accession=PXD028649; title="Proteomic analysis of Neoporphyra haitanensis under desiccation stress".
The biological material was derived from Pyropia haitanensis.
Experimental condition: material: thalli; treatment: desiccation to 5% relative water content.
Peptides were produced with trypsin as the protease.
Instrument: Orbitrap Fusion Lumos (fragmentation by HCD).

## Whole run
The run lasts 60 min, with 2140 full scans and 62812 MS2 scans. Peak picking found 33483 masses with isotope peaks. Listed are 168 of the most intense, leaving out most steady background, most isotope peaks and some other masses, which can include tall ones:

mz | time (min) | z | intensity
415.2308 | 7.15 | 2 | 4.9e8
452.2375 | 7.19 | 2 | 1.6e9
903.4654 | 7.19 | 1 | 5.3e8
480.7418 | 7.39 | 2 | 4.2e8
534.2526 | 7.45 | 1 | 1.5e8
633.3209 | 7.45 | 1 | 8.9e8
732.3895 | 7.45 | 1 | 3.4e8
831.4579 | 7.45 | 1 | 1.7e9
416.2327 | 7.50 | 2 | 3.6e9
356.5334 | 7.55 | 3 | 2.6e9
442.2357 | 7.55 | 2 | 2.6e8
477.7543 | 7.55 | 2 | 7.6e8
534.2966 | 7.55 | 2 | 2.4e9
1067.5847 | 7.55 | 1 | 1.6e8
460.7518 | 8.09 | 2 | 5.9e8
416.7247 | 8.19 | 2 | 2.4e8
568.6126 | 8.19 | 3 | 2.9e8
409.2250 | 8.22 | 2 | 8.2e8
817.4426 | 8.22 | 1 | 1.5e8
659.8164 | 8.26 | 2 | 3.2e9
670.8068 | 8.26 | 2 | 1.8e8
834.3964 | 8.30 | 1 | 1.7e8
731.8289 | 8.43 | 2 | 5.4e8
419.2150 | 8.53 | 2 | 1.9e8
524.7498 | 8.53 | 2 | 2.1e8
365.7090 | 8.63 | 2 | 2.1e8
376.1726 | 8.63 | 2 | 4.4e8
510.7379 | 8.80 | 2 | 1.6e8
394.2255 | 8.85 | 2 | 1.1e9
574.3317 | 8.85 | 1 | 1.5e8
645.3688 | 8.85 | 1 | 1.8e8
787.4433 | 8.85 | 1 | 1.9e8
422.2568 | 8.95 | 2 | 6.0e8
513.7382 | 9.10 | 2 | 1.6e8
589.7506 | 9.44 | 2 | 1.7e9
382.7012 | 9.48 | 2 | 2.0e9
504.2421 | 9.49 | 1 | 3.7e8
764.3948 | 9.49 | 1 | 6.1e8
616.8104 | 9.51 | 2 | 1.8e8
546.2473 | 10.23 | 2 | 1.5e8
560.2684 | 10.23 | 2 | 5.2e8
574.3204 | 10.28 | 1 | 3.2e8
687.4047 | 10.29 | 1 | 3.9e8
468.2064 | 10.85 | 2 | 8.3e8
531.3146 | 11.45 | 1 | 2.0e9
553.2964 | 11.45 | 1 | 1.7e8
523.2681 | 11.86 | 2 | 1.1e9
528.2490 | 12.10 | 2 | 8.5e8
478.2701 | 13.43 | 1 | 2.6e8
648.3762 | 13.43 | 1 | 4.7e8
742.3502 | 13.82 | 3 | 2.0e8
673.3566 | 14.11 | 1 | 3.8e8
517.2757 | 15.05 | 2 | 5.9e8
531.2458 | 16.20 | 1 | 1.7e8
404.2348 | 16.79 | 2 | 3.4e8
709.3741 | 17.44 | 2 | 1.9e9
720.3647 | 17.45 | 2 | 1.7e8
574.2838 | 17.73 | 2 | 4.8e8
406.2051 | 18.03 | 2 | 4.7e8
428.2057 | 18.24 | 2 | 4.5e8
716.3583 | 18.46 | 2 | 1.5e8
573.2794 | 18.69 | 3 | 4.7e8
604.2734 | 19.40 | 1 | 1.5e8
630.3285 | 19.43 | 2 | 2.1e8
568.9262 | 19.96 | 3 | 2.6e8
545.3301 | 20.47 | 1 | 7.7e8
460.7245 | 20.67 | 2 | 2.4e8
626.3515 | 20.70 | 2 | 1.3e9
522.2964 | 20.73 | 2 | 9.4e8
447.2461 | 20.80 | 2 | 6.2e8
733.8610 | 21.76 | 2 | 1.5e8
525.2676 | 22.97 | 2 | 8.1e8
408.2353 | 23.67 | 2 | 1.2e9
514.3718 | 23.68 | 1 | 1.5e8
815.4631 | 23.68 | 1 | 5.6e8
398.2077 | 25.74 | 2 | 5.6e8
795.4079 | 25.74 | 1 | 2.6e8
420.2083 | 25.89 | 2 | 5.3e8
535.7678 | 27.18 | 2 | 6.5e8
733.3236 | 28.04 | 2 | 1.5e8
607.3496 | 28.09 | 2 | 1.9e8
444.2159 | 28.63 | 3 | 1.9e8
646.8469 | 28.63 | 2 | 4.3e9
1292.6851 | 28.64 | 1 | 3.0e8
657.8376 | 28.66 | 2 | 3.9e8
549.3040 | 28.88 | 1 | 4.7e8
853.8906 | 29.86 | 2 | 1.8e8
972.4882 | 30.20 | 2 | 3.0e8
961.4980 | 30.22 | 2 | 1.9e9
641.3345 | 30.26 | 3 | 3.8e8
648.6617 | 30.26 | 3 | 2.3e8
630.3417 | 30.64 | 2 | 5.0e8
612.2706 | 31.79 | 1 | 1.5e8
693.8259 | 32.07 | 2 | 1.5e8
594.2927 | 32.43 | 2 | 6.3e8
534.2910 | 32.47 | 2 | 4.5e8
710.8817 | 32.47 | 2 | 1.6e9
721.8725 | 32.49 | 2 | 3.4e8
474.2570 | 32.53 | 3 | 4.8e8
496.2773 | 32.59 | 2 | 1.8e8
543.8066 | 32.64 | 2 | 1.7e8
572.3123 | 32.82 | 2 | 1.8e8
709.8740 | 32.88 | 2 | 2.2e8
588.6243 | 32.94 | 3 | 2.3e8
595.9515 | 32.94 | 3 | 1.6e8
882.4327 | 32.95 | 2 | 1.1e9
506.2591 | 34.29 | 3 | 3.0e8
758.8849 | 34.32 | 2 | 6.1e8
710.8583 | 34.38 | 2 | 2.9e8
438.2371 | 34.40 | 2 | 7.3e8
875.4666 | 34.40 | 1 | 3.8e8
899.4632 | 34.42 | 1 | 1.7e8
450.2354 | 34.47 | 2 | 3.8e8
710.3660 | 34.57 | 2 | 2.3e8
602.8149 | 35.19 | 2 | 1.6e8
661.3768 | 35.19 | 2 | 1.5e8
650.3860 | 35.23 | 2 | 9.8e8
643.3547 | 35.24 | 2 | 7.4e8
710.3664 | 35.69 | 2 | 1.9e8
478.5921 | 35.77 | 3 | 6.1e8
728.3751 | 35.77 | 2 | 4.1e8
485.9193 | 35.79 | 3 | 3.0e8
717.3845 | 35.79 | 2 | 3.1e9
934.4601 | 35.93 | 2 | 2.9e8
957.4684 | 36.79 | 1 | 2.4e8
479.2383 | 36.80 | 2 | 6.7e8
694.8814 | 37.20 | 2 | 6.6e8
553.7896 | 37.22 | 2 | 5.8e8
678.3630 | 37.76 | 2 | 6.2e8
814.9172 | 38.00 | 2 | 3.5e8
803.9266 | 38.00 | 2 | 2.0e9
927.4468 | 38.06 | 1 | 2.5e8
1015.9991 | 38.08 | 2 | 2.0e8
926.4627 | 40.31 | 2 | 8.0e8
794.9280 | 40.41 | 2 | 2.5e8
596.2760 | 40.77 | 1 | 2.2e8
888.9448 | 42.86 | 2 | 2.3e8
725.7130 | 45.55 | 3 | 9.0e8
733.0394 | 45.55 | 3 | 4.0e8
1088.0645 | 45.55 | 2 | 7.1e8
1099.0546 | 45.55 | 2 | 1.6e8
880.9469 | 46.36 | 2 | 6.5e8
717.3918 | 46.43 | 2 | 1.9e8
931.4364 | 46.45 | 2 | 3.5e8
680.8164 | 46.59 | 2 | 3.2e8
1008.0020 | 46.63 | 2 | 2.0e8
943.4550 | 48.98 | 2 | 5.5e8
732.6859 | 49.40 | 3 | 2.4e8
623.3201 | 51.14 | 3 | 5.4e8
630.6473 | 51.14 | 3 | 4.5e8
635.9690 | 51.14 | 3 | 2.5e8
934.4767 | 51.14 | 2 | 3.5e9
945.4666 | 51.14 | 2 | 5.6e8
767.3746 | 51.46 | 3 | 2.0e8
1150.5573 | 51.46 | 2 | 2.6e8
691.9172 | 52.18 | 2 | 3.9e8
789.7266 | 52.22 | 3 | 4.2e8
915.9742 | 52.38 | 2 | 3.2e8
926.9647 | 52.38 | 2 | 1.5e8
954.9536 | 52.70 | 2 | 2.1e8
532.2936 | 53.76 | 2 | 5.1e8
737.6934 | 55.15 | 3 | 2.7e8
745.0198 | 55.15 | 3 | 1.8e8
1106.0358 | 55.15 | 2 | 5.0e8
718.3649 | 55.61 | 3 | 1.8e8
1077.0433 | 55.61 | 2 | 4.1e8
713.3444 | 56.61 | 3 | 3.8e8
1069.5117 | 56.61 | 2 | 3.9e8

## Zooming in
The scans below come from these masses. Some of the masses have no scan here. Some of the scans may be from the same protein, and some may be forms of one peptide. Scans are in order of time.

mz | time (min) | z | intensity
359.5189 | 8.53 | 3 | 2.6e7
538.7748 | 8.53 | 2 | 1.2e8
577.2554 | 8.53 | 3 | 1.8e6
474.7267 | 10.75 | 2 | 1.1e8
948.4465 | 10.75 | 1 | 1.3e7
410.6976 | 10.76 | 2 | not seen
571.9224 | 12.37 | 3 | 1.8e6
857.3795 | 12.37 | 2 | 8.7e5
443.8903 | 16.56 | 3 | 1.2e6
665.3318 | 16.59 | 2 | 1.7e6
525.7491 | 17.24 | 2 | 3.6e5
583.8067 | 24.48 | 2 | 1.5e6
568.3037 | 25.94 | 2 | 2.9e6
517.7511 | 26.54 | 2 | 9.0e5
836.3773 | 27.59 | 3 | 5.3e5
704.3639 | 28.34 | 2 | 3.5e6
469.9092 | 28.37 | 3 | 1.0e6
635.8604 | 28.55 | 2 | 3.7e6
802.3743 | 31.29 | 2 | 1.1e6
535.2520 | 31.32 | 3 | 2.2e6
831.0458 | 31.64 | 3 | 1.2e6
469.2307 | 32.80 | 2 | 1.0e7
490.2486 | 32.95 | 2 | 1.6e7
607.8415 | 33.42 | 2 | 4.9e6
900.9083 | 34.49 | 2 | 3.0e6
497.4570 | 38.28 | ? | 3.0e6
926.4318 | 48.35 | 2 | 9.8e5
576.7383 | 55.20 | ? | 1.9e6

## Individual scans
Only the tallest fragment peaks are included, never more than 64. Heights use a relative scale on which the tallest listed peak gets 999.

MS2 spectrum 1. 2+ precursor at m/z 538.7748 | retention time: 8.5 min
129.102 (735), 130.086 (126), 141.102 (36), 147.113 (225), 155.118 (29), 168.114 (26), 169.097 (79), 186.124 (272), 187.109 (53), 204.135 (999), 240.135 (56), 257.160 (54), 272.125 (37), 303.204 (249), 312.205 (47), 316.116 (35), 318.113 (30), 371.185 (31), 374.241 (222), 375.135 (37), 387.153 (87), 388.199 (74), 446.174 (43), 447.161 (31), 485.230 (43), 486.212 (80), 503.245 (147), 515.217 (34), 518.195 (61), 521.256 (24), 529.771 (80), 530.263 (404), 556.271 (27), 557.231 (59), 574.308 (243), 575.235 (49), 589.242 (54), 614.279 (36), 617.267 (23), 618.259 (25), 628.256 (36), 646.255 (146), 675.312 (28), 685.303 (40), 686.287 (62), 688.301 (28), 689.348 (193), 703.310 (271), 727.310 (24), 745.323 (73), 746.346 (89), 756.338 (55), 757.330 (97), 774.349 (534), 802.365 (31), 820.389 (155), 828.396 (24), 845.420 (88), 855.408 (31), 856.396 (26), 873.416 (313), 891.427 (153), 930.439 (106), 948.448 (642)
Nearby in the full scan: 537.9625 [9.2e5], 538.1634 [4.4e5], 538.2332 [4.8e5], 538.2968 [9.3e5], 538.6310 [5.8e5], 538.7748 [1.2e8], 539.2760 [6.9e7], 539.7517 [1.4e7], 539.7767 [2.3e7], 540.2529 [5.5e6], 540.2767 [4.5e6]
Peak identities:
147.113 y1
204.135 y2
303.204 y3
374.241 y4
689.348 y7
820.389 y8
891.427 y9
948.448 y10
186.124 b2
257.160 b3
388.199 b4
703.310 b7
774.349 b8
873.416 b9
930.439 b10
129.102 y1-H2O
130.086 y1-NH3
187.109 y2-NH3
168.114 b2-H2O
169.097 b2-NH3
240.135 b3-NH3
685.303 b7-H2O
686.287 b7-NH3
756.338 b8-H2O
855.408 b9-H2O
856.396 b9-NH3
675.312 a7
845.420 a9
529.771 p-H2O(2+)
530.263 p-NH3(2+)
272.125 int. AEA
316.116 int. DAE
318.113 int. AMD
375.135 int. GAMD
387.153 int. DAEA
Ranking:
- KGAMDAEAVGK: 99%

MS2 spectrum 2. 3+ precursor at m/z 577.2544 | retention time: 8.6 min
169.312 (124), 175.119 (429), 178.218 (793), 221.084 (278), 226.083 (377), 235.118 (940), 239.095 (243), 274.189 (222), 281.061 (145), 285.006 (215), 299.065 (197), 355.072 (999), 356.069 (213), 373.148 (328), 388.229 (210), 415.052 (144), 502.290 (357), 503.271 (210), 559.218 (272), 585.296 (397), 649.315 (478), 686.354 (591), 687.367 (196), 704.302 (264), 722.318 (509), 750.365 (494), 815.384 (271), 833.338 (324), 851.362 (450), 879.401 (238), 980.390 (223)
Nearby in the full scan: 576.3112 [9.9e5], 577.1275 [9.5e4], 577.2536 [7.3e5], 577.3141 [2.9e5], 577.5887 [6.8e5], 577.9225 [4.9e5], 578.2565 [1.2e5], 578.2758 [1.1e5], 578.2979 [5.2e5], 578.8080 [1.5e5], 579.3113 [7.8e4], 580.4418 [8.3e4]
Peak identities:
175.119 y1
274.189 y2
388.229 y3
649.315 y5
750.365 y6
879.401 y7
235.118 b2
722.318 b7
851.362 b8
980.390 b9
704.302 b7-H2O
833.338 b8-H2O
Ranking:
- HPTVGDDEETM[+15.9949]NNVR: 99%

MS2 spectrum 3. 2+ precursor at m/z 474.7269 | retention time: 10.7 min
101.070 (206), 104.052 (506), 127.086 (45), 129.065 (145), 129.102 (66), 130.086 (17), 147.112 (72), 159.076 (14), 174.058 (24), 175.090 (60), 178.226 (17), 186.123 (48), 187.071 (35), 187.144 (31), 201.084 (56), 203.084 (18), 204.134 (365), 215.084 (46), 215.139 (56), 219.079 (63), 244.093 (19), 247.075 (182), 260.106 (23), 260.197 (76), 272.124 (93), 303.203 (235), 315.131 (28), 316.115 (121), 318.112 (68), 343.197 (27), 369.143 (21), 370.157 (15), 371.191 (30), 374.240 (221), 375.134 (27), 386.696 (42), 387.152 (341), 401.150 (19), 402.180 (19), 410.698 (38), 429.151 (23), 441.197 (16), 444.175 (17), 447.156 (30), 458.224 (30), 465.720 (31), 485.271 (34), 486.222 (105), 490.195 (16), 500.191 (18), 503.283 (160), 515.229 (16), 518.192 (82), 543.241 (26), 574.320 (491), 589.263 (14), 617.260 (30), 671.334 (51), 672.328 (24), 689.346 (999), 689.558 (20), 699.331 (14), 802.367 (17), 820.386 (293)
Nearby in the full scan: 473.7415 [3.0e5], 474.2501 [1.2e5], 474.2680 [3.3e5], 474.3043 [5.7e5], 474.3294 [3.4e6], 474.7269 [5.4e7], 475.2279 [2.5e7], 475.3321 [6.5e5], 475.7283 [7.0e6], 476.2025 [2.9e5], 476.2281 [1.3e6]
Relative to scan 1, the neutral mass is about 128.10 Da lighter. The peaks in common include scan 1's y1, y2, y3, y4, y7 and y8. Moved by the same mass: that scan's b3 to 129.065 (b2 here), b4 to 260.106 (b3 here).
Peak identities:
147.112 y1
204.134 y2
303.203 y3
374.240 y4
503.283 y5
574.320 y6
689.346 y7
820.386 y8
410.698 y8(2+)
129.065 b2
260.106 b3
375.134 b4
129.102 y1-H2O
130.086 y1-NH3
186.123 y2-H2O
485.271 y5-H2O
671.334 y7-H2O
402.180 y8-NH3(2+)
101.070 a2
465.720 p-H2O(2+)
159.076 int. DA-CO
175.090 int. AM-CO
187.071 int. DA
203.084 int. AM
219.079 int. MD-CO
247.075 int. MD
272.124 int. AEA
316.115 int. DAE
318.112 int. AMD
371.191 int. AEAV
387.152 int. DAEA
447.156 int. MDAE
104.052 immonium M
Ranking:
- GAMDAEAVGK: 99%

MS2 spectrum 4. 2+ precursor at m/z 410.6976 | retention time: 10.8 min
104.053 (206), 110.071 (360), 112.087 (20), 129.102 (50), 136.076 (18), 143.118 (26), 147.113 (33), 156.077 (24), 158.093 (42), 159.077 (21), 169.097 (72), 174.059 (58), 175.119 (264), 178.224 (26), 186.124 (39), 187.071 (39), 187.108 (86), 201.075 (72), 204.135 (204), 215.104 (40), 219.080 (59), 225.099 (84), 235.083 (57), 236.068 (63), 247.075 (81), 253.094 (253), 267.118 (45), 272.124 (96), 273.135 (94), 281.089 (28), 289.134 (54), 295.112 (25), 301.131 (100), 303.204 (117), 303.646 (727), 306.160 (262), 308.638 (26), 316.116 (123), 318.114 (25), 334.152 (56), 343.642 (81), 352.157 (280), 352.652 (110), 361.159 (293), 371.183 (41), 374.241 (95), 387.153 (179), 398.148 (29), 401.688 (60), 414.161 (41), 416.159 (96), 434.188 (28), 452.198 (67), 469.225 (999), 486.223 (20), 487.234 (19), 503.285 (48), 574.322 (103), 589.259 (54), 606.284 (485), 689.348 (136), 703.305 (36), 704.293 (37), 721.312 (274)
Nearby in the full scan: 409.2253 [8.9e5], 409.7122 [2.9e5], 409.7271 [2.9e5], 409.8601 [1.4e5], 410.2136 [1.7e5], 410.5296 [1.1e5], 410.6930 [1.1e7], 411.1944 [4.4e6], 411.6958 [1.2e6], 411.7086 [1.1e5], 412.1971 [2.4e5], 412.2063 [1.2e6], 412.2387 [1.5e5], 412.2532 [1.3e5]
Against scan 3, the neutral mass is about 128.06 Da lighter. Recurring here: that scan's y1, y2, y3, y4, y5, y6 and y7. Moved by the same mass: scan 3's b4 to 247.075 (b2 here).
Peak identities:
147.113 y1
204.135 y2
303.204 y3
374.241 y4
503.285 y5
574.322 y6
689.348 y7
247.075 b2
318.114 b3
129.102 y1-H2O
186.124 y2-H2O
187.108 y2-NH3
219.080 a2
104.053 immonium M
Ranking:
- MDAEAVGK: 99%

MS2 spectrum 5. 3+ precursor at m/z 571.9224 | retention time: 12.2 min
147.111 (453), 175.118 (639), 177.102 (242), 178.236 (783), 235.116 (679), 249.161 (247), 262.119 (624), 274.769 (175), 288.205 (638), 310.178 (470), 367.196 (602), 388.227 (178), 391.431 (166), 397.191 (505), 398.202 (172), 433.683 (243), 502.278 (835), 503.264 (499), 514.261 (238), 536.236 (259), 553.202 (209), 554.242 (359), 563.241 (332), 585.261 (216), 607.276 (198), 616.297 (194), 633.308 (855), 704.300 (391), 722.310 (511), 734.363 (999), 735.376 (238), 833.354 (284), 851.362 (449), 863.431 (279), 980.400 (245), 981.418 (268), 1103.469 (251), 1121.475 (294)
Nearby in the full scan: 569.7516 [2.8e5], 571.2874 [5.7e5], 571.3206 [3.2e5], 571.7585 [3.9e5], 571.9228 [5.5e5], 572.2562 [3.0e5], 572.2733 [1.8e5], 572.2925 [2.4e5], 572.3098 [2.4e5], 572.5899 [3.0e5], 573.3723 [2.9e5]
Compared with scan 2, the neutral mass is about 16.00 Da lighter. Shared peaks include that scan's b2, b7, b8, b9, y1 and y3. Shifted by that mass: scan 2's y5 to 633.308, y6 to 734.363.
Peak identities:
175.118 y1
388.227 y3
502.278 y4
633.308 y5
734.363 y6
554.242 y9(2+)
235.116 b2
607.276 b6
722.310 b7
851.362 b8
980.400 b9
616.297 y5-NH3
704.300 b7-H2O
833.354 b8-H2O
Ranking:
- HPTVGDDEETMNNVR: 99%

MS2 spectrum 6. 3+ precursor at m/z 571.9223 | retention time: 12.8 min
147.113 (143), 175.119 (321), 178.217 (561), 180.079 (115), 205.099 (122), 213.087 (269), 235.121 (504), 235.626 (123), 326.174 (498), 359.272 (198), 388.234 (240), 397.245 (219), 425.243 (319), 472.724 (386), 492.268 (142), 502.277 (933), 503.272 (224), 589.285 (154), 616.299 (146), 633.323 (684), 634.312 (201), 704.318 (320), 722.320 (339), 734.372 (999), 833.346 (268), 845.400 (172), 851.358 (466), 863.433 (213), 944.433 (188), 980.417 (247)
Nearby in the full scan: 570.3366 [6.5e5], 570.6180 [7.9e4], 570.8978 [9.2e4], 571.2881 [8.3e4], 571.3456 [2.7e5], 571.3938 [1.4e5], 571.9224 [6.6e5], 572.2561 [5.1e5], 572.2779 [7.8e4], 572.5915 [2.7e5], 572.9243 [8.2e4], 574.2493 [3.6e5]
Same precursor as scan 5. The peaks in common include that scan's b7, b8, b9, y1, y3, y4, y5 and y6.
Peak identities:
175.119 y1
388.234 y3
502.277 y4
633.323 y5
734.372 y6
235.121 b2
492.268 b5
722.320 b7
851.358 b8
980.417 b9
616.299 y5-NH3
845.400 y7-H2O
589.285 b6-H2O
704.318 b7-H2O
833.346 b8-H2O
Ranking:
- HPTVGDDEETMNNVR: 99%

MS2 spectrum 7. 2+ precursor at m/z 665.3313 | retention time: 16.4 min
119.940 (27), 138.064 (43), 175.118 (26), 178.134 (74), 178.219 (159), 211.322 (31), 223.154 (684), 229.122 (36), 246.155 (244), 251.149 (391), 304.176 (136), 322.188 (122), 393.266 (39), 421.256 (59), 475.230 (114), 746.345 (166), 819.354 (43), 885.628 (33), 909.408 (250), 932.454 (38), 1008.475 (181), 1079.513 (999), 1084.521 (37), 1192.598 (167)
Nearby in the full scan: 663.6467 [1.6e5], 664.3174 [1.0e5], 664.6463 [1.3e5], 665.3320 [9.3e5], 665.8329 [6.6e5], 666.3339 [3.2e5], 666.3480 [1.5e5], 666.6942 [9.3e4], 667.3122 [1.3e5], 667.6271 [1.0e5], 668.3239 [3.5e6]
Peak identities:
175.118 y1
246.155 y2
475.230 y4
746.345 y7
909.408 y8
1008.475 y9
1079.513 y10
1192.598 y11
251.149 b2
322.188 b3
421.256 b4
304.176 b3-H2O
223.154 a2
Ranking:
- HIAVYGVDNDAR: 99%

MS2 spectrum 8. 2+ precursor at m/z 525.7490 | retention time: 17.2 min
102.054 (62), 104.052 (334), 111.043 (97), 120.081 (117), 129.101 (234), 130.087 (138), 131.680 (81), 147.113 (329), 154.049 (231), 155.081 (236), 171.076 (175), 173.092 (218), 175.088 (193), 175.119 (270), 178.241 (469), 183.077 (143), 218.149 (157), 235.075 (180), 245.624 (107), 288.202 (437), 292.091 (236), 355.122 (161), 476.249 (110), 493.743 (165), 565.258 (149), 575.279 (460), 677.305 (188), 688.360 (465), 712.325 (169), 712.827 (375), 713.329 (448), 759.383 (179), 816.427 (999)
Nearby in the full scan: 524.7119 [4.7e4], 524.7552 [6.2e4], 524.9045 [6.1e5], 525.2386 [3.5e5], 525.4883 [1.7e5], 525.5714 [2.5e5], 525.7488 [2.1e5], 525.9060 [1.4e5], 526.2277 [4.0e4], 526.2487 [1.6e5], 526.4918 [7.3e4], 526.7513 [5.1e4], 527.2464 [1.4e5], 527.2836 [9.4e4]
Peak identities:
175.119 y1
288.202 y2
575.279 y5
688.360 y6
816.427 y8
235.075 b2
292.091 b3
171.076 b2-CH4SO
104.052 immonium M
Ranking:
- SM[+15.9949]GALGDDLR: 99%

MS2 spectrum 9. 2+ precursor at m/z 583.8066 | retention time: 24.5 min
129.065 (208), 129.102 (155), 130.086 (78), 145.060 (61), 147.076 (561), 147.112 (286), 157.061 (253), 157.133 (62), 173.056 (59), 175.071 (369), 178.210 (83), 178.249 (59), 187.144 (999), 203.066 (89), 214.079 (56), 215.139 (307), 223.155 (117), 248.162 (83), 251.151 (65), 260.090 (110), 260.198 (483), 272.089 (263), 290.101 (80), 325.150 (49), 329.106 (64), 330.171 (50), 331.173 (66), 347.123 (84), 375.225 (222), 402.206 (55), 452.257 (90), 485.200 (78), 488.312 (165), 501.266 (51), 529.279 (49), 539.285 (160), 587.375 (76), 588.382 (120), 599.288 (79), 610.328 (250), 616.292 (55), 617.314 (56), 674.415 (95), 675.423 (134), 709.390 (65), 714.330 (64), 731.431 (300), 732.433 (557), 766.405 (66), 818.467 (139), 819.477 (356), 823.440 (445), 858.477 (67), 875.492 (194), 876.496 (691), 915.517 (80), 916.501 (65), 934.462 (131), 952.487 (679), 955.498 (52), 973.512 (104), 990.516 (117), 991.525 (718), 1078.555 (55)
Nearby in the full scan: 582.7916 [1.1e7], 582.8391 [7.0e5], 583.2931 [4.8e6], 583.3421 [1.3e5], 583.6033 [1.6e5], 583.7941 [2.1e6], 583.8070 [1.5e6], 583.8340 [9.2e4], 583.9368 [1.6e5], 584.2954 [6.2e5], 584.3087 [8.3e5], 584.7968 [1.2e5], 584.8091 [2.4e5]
Peak identities:
147.112 y1
248.162 y2
452.257 y4
539.285 y5
610.328 y6
709.390 y7
766.405 y8
823.440 y9
952.487 y10
215.139 b2
129.102 y1-H2O
130.086 y1-NH3
934.462 y10-H2O
187.144 a2
Ranking:
- TLEGGVASGFTK: 99%
Probable co-eluting peptide: SSDGSGSVLDIK (2+), giving b2 175.071, y2 260.198, b3 290.101, b4 347.123, y3 375.225, y4 488.312, y5 587.375, y6 674.415, y7 731.431, y8 818.467, y9 875.492, y10 990.516

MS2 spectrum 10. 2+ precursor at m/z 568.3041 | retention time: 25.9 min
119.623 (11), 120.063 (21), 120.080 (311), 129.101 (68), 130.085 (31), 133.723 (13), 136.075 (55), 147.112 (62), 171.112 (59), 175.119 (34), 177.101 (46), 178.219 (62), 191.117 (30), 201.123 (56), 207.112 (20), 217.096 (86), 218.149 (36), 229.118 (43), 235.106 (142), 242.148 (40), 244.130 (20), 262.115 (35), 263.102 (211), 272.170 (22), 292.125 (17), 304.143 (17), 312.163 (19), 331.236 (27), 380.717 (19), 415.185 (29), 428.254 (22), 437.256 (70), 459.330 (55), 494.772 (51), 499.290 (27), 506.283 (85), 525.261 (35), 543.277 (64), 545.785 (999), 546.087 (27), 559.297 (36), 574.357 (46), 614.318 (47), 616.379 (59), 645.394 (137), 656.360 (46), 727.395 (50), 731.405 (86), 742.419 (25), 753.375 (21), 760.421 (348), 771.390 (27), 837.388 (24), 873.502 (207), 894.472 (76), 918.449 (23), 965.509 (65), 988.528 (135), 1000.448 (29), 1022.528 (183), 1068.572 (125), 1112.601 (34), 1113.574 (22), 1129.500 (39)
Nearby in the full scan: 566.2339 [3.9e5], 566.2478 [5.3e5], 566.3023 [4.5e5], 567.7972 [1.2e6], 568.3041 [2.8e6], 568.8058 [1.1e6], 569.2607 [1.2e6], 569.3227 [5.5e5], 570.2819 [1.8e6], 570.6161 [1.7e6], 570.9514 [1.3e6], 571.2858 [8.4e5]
Peak identities:
147.112 y1
218.149 y2
331.236 y3
459.330 y4
574.357 y5
645.394 y6
760.421 y7
380.717 y7(2+)
873.502 y8
437.256 y8(2+)
988.528 y9
494.772 y9(2+)
263.102 b2
918.449 b8
129.101 y1-H2O
130.085 y1-NH3
201.123 y2-NH3
742.419 y7-H2O
428.254 y8-H2O(2+)
235.106 a2
559.297 p-H2O(2+)
229.118 int. DI
244.130 int. DK
415.185 int. DIDA
120.080 immonium F
Ranking:
- FDIDADKLAK: 99%

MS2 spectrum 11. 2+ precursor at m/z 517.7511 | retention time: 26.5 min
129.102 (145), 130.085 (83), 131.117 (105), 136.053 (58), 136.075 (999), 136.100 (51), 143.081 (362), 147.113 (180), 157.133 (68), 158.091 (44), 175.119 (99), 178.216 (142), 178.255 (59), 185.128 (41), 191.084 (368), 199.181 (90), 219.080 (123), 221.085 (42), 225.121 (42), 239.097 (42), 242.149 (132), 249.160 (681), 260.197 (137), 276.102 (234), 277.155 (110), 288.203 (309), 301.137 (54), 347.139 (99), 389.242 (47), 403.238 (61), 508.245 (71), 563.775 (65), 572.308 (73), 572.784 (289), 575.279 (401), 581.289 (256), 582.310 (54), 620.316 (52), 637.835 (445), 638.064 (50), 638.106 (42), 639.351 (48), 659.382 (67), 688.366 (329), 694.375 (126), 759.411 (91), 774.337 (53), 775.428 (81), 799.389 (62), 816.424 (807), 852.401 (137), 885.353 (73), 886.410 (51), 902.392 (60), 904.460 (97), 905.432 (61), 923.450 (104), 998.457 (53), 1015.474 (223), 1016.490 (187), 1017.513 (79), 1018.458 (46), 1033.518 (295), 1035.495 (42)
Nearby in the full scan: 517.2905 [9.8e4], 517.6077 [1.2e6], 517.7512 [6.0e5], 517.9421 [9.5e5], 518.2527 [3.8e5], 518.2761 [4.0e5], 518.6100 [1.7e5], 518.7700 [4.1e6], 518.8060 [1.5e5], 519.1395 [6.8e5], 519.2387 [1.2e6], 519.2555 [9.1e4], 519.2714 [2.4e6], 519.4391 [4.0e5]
Relative to scan 8, the neutral mass is about 16.00 Da lighter. Shared peaks include scan 8's y1, y2, y5, y6 and y8. Moved by the same mass: that scan's b2 to 219.080, b3 to 276.102.
Peak identities:
175.119 y1
288.203 y2
575.279 y5
688.366 y6
816.424 y8
219.080 b2
276.102 b3
347.139 b4
158.091 y1-NH3
799.389 y8-NH3
191.084 a2
242.149 int. GAL
Ranking:
- SMGALGDDLR: 99%

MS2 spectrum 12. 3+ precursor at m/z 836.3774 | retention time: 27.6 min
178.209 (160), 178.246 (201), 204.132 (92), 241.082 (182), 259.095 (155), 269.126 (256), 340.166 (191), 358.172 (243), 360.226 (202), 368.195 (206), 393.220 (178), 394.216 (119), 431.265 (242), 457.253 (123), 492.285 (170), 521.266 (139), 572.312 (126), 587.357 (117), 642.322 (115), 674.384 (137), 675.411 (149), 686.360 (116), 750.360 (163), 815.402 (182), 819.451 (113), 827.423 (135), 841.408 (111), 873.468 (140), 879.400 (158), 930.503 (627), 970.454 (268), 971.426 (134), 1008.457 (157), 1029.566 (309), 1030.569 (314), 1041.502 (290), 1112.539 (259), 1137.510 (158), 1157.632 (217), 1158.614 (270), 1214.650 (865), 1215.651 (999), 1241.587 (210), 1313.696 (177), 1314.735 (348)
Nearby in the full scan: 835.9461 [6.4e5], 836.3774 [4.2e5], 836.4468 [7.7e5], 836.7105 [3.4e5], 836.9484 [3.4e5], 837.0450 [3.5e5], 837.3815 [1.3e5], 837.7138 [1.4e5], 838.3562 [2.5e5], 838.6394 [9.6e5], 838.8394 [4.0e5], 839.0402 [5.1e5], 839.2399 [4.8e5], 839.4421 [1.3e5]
Peak identities:
393.220 y3
492.285 y4
750.360 y6
879.400 y7
1008.457 y8
1137.510 y9
841.408 b8
970.454 b9
1041.502 b10
1112.539 b11
1241.587 b12
Ranking:
- SPVVHGTYEAAEEEEEEEVM[+15.9949]VK: 99%

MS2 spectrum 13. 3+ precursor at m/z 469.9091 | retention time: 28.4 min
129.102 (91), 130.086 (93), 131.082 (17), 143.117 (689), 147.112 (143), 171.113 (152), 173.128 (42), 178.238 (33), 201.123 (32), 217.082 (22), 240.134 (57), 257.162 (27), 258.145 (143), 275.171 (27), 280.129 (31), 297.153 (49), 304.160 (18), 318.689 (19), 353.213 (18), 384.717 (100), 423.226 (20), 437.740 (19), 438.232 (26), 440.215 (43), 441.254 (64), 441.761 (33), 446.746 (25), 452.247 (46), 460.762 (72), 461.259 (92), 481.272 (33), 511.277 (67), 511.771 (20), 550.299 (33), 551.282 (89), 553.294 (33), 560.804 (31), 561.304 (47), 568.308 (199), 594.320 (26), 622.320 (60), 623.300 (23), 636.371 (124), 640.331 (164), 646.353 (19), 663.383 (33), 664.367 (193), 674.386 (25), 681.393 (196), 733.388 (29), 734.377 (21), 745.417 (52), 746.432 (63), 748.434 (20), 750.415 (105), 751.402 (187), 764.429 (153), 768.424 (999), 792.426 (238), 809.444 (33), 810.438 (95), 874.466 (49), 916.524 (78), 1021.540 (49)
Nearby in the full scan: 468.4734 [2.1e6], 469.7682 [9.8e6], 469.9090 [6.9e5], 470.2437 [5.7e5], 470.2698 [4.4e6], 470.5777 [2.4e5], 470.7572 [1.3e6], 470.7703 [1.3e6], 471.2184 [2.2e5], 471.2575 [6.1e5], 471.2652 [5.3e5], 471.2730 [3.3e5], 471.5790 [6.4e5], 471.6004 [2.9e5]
Peak identities:
304.160 y2
561.304 y4
674.386 y5
745.417 y6
874.466 y7
437.740 y7(2+)
1021.540 y8
511.277 y8(2+)
560.804 y9(2+)
131.082 a2
Ranking:
- ASEVFEAIKEER: 90%

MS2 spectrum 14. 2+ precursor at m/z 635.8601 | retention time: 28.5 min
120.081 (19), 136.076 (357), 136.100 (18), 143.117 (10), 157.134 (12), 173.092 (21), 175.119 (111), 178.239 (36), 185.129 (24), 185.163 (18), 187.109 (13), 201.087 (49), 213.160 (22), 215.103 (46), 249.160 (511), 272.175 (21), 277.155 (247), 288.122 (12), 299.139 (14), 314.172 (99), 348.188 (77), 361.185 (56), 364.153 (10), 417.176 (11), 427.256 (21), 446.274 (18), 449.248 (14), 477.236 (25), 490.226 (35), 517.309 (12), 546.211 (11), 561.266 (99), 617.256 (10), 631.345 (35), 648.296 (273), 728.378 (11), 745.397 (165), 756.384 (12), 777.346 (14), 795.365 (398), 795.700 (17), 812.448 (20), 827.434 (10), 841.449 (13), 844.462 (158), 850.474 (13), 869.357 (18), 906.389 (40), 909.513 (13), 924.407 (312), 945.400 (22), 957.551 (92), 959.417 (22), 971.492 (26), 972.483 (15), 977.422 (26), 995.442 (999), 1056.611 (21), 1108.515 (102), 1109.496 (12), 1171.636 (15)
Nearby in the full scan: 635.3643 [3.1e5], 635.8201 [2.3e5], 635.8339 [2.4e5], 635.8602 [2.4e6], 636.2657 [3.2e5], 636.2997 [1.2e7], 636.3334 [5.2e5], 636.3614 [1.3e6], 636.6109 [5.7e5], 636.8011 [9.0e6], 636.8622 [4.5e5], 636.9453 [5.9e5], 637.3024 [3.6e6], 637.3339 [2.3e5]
Peak identities:
175.119 y1
446.274 y4
517.309 y5
631.345 y6
745.397 y7
844.462 y8
957.551 y9
1056.611 y10
1171.636 y11
215.103 b2
314.172 b3
427.256 b4
728.378 y7-NH3
827.434 y8-NH3
187.109 a2
Ranking:
- VDVLVNNAGITR: 99%
Probable co-eluting peptide: YLAEFSAEADR (2+), giving b2 277.155, y3 361.185, b4 477.236, y4 490.226, y5 561.266, y6 648.296, y7 795.365, y8 924.407, y9 995.442

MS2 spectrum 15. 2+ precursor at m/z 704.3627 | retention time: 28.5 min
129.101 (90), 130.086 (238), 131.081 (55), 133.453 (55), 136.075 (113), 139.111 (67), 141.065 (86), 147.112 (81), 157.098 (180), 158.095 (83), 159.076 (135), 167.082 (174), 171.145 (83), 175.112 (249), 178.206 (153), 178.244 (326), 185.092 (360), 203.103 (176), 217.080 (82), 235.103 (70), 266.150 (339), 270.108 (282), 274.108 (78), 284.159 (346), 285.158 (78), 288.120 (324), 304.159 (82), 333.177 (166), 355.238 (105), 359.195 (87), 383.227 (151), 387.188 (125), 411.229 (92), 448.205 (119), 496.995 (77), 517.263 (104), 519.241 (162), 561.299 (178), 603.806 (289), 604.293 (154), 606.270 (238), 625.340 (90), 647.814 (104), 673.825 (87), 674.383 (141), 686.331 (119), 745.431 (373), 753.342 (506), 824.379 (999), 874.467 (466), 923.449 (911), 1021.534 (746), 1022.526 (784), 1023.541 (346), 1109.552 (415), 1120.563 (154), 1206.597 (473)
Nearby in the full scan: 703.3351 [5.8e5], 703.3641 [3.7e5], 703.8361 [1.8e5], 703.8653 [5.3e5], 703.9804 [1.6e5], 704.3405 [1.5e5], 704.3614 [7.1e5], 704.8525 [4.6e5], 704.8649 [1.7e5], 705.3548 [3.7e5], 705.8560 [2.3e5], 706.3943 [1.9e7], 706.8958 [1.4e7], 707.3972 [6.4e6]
The same neutral mass as scan 13, at another charge and at about the same time. Shared peaks include that scan's y2, y4, y5, y6, y7 and y8.
Peak identities:
304.159 y2
561.299 y4
674.383 y5
745.431 y6
874.467 y7
1021.534 y8
159.076 b2
288.120 b3
387.188 b4
158.095 y1-NH3
141.065 b2-H2O
270.108 b3-H2O
131.081 a2
359.195 a4
Ranking:
- ASEVFEAIKEER: 99%

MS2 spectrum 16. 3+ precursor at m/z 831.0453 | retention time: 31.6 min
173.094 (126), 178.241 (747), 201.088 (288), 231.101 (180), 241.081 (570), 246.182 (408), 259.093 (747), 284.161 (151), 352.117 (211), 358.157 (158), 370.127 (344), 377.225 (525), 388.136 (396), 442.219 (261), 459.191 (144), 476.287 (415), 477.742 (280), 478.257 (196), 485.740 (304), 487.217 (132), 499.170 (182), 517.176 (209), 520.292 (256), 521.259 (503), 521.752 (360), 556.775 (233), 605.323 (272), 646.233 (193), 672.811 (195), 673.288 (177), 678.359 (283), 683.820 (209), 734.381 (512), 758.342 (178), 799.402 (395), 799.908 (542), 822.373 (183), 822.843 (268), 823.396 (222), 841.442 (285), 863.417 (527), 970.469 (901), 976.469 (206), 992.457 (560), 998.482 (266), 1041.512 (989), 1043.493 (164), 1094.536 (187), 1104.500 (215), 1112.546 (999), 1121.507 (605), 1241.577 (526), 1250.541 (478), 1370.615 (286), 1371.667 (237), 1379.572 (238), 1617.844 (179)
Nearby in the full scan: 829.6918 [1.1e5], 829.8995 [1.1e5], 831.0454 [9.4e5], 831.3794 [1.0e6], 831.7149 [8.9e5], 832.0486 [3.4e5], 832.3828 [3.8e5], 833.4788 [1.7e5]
Against scan 12, the neutral mass is about 16.00 Da lighter. Recurring here: that scan's b9, b10, b11 and b12. Shifted by that mass: scan 12's y3 to 377.225, y4 to 476.287, y6 to 734.381, y7 to 863.417, y8 to 992.457.
Peak identities:
246.182 y2
377.225 y3
476.287 y4
605.323 y5
734.381 y6
863.417 y7
992.457 y8
1121.507 y9
1250.541 y10
1379.572 y11
1104.500 y19(2+)
284.161 b3
520.292 b5
678.359 b7
970.469 b9
485.740 b9(2+)
1041.512 b10
521.259 b10(2+)
1112.546 b11
556.775 b11(2+)
1241.577 b12
1370.615 b13
823.396 b8-H2O
1094.536 b11-H2O
173.094 int. EA-CO
201.088 int. EA
241.081 int. EE-H2O
259.093 int. EE
370.127 int. EEE-H2O
388.136 int. EEE
Ranking:
- SPVVHGTYEAAEEEEEEEVMVK: 99%

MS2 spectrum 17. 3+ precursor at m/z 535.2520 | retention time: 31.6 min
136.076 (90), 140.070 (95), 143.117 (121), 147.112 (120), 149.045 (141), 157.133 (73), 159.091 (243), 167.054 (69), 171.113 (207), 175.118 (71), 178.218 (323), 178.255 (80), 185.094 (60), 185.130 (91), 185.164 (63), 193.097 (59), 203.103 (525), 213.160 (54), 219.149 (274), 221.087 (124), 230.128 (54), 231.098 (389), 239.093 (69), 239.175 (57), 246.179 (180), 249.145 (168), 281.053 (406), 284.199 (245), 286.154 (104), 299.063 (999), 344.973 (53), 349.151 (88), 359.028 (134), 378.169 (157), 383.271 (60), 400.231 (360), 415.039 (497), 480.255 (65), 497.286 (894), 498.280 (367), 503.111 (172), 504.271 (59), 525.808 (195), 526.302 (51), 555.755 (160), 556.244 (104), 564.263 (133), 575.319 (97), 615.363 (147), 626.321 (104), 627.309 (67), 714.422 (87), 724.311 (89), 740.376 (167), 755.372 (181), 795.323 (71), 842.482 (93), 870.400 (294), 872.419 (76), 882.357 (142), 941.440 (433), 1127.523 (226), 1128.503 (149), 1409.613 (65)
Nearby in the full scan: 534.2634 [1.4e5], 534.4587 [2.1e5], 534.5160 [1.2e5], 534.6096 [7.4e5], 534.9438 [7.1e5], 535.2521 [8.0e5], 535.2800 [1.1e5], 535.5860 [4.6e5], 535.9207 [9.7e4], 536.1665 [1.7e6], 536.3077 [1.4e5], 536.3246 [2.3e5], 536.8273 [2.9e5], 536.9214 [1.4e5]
Peak identities:
147.112 y1
246.179 y2
627.309 y5
755.372 y7
870.400 y8
941.440 y9
1127.523 y10
564.263 y10(2+)
231.098 b2
378.169 b3
480.255 y4-H2O
555.755 y10-NH3(2+)
203.103 a2
159.091 immonium W
Ranking:
- TEFVWADGAEHDVK: 99%
Probable co-eluting peptide: VALVYGQMNEPPGAR (3+), giving b2 171.113, y1 175.118, b3 284.199, y4 400.231, y5 497.286, y7 740.376

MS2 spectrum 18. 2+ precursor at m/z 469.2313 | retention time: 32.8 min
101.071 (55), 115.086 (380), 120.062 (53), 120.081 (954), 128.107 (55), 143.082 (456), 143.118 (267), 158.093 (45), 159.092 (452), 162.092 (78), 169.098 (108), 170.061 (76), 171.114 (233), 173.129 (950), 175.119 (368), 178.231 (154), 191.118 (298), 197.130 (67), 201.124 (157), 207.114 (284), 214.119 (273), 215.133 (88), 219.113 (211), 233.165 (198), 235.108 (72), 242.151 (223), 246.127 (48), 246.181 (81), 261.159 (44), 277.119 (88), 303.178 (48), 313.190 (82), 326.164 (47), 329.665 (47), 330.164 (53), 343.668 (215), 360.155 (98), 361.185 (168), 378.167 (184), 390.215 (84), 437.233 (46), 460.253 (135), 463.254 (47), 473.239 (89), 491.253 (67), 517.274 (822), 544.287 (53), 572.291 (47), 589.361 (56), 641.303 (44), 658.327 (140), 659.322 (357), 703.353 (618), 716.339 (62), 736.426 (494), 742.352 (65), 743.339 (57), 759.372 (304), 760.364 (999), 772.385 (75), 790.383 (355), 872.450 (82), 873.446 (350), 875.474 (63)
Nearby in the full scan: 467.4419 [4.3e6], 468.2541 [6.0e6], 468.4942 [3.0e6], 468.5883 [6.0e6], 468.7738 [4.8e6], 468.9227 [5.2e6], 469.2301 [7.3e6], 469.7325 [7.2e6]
Peak identities:
175.119 y1
361.185 y3
460.253 y4
517.274 y5
703.353 y6
790.383 y7
235.108 b2
158.093 y1-NH3
343.668 y6-NH3(2+)
207.114 a2
120.081 immonium F
159.092 immonium W
Ranking:
- FSWGVADR: 98%

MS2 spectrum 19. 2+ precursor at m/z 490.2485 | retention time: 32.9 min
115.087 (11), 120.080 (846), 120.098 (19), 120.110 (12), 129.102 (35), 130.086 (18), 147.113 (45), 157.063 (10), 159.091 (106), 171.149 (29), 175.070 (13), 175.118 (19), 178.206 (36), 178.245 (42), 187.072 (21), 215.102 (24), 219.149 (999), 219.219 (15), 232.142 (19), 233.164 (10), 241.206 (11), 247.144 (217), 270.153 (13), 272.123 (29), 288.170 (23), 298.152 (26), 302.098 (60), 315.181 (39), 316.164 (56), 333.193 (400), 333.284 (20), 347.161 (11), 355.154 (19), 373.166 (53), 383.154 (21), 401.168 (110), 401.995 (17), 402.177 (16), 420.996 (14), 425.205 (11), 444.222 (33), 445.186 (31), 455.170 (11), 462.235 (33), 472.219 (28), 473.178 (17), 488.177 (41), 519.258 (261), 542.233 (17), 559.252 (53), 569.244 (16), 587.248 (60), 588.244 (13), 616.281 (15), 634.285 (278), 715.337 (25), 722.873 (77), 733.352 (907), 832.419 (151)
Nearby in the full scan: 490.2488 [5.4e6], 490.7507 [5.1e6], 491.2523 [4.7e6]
Peak identities:
147.113 y1
333.193 y2
462.235 y3
519.258 y4
634.285 y5
733.352 y6
832.419 y7
247.144 b2
129.102 y1-H2O
130.086 y1-NH3
315.181 y2-H2O
316.164 y2-NH3
444.222 y3-H2O
715.337 y6-H2O
219.149 a2
187.072 int. GE
215.102 int. VD
272.123 int. VDG
302.098 int. DGE
401.168 int. VDGE
488.177 int. DGEW
120.080 immonium F
159.091 immonium W
Ranking:
- FVVDGEWK: 99%

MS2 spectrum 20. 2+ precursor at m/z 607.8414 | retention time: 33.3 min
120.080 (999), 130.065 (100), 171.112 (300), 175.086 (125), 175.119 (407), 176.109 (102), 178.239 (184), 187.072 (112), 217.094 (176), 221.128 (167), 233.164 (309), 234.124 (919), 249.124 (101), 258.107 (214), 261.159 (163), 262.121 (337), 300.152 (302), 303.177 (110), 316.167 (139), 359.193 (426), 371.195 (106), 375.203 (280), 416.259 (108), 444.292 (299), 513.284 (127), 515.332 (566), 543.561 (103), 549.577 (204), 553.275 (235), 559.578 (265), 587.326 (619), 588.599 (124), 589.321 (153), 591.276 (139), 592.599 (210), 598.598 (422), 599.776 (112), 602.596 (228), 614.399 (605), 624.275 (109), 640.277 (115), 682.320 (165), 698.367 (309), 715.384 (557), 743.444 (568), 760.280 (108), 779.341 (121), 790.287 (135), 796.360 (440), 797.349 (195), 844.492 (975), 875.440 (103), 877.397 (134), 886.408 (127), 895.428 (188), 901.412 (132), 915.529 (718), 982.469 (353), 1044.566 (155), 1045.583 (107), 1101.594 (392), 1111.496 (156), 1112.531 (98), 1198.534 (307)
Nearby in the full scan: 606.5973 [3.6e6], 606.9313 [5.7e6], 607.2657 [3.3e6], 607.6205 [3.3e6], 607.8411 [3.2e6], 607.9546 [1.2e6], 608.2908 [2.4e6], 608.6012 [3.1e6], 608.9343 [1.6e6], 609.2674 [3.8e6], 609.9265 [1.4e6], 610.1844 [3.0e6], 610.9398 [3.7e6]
Peak identities:
175.119 y1
444.292 y4
515.332 y5
614.399 y6
844.492 y8
915.529 y9
1044.566 y10
1101.594 y11
171.112 b2
300.152 b3
371.195 b4
258.107 int. GEA
Ranking:
- LGEASE[+14.0157]VAGLVR: 55%
- anything else: 45%

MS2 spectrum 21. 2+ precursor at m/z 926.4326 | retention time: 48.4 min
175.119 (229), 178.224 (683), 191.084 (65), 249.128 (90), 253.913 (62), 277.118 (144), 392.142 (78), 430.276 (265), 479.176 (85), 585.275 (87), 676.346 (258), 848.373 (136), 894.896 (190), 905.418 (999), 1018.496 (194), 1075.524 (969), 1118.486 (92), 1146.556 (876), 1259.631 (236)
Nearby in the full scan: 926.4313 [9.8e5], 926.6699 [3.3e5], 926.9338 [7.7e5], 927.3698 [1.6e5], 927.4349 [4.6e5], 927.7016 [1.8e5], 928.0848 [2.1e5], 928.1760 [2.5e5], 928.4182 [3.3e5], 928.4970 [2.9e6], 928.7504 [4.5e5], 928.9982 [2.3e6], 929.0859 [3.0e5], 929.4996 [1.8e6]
Peak identities:
175.119 y1
430.276 y4
676.346 y6
905.418 y9
1018.496 y10
1075.524 y11
1146.556 y12
1259.631 y13
277.118 b2
392.142 b3
479.176 b4
249.128 a2
Ranking:
- FEDSNLAGIGGDMDAALR: 99%

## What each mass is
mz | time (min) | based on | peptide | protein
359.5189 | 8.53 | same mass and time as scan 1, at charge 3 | KGAMDAEAVGK | Uncharacterized protein (A0ACC3C6T6)
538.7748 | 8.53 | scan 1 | KGAMDAEAVGK | Uncharacterized protein (A0ACC3C6T6)
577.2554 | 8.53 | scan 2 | HPTVGDDEETM[+15.9949]NNVR | Uncharacterized protein (A0ACC3CCW0)
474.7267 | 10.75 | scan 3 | GAMDAEAVGK | Uncharacterized protein (A0ACC3C6T6)
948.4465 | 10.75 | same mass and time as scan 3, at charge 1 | GAMDAEAVGK | Uncharacterized protein (A0ACC3C6T6)
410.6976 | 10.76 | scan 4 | MDAEAVGK | Uncharacterized protein (A0ACC3C6T6)
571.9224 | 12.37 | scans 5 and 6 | HPTVGDDEETMNNVR | Uncharacterized protein (A0ACC3CCW0)
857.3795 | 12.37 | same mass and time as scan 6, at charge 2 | HPTVGDDEETMNNVR | Uncharacterized protein (A0ACC3CCW0)
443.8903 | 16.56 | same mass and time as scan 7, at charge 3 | HIAVYGVDNDAR | Uncharacterized protein (A0ACC3CG87)
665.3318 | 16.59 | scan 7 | HIAVYGVDNDAR | Uncharacterized protein (A0ACC3CG87)
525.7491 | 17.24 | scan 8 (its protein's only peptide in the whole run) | SM[+15.9949]GALGDDLR | Uncharacterized protein (A0ACC3C7X7) (rests on one peptide)
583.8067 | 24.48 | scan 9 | TLEGGVASGFTK | Uncharacterized protein (A0ACC3C292)
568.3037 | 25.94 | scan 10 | FDIDADKLAK | Uncharacterized protein (A0ACC3C6T6)
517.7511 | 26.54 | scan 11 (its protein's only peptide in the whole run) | SMGALGDDLR | Uncharacterized protein (A0ACC3C7X7) (rests on one peptide)
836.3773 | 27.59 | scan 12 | SPVVHGTYEAAEEEEEEEVM[+15.9949]VK | Uncharacterized protein (A0ACC3CCW0)
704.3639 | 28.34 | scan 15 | ASEVFEAIKEER | Uncharacterized protein (A0ACC3C292)
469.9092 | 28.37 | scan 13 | ASEVFEAIKEER | Uncharacterized protein (A0ACC3C292)
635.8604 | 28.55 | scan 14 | VDVLVNNAGITR | Uncharacterized protein (A0ACC3C0U6)
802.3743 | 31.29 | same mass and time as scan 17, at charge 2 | TEFVWADGAEHDVK | Uncharacterized protein (A0ACC3CCW0)
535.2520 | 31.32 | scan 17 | TEFVWADGAEHDVK | Uncharacterized protein (A0ACC3CCW0)
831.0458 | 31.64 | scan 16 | SPVVHGTYEAAEEEEEEEVMVK | Uncharacterized protein (A0ACC3CCW0)
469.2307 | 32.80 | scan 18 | FSWGVADR | Uncharacterized protein (A0ACC3CG87)
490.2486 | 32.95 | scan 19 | FVVDGEWK | Uncharacterized protein (A0ACC3CCW0)
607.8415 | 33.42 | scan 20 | LGEASE[+14.0157]VAGLVR (uncertain) | Uncharacterized protein (A0ACC3C0U6), if the peptide is right
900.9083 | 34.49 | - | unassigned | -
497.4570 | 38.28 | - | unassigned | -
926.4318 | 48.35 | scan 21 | FEDSNLAGIGGDMDAALR | Uncharacterized protein (A0ACC3C292)
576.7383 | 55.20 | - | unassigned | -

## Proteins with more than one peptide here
- Scans 1, 3, 4 and 10: 4 peptides of Uncharacterized protein (I4F81_008004, A0ACC3C6T6, Pyropia yezoensis). These scans cover residues 138-147 and 159-169 of its 177 residues.
- Scans 2, 5, 6, 12, 16, 17 and 19: 4 peptides of Uncharacterized protein (I4F81_010504, A0ACC3CCW0, Pyropia yezoensis). These scans cover residues 80-115, 151-158 and 163-177 of its 219 residues.
- Scans 7 and 18: 2 peptides of Uncharacterized protein (I4F81_011422, A0ACC3CG87, Pyropia yezoensis). These scans cover residues 342-353 and 366-373 of its 415 residues.
- Scans 9, 13, 15 and 21: 3 peptides of Uncharacterized protein (I4F81_006535, A0ACC3C292, Pyropia yezoensis). These scans cover residues 9-26, 144-155 and 217-228 of its 378 residues.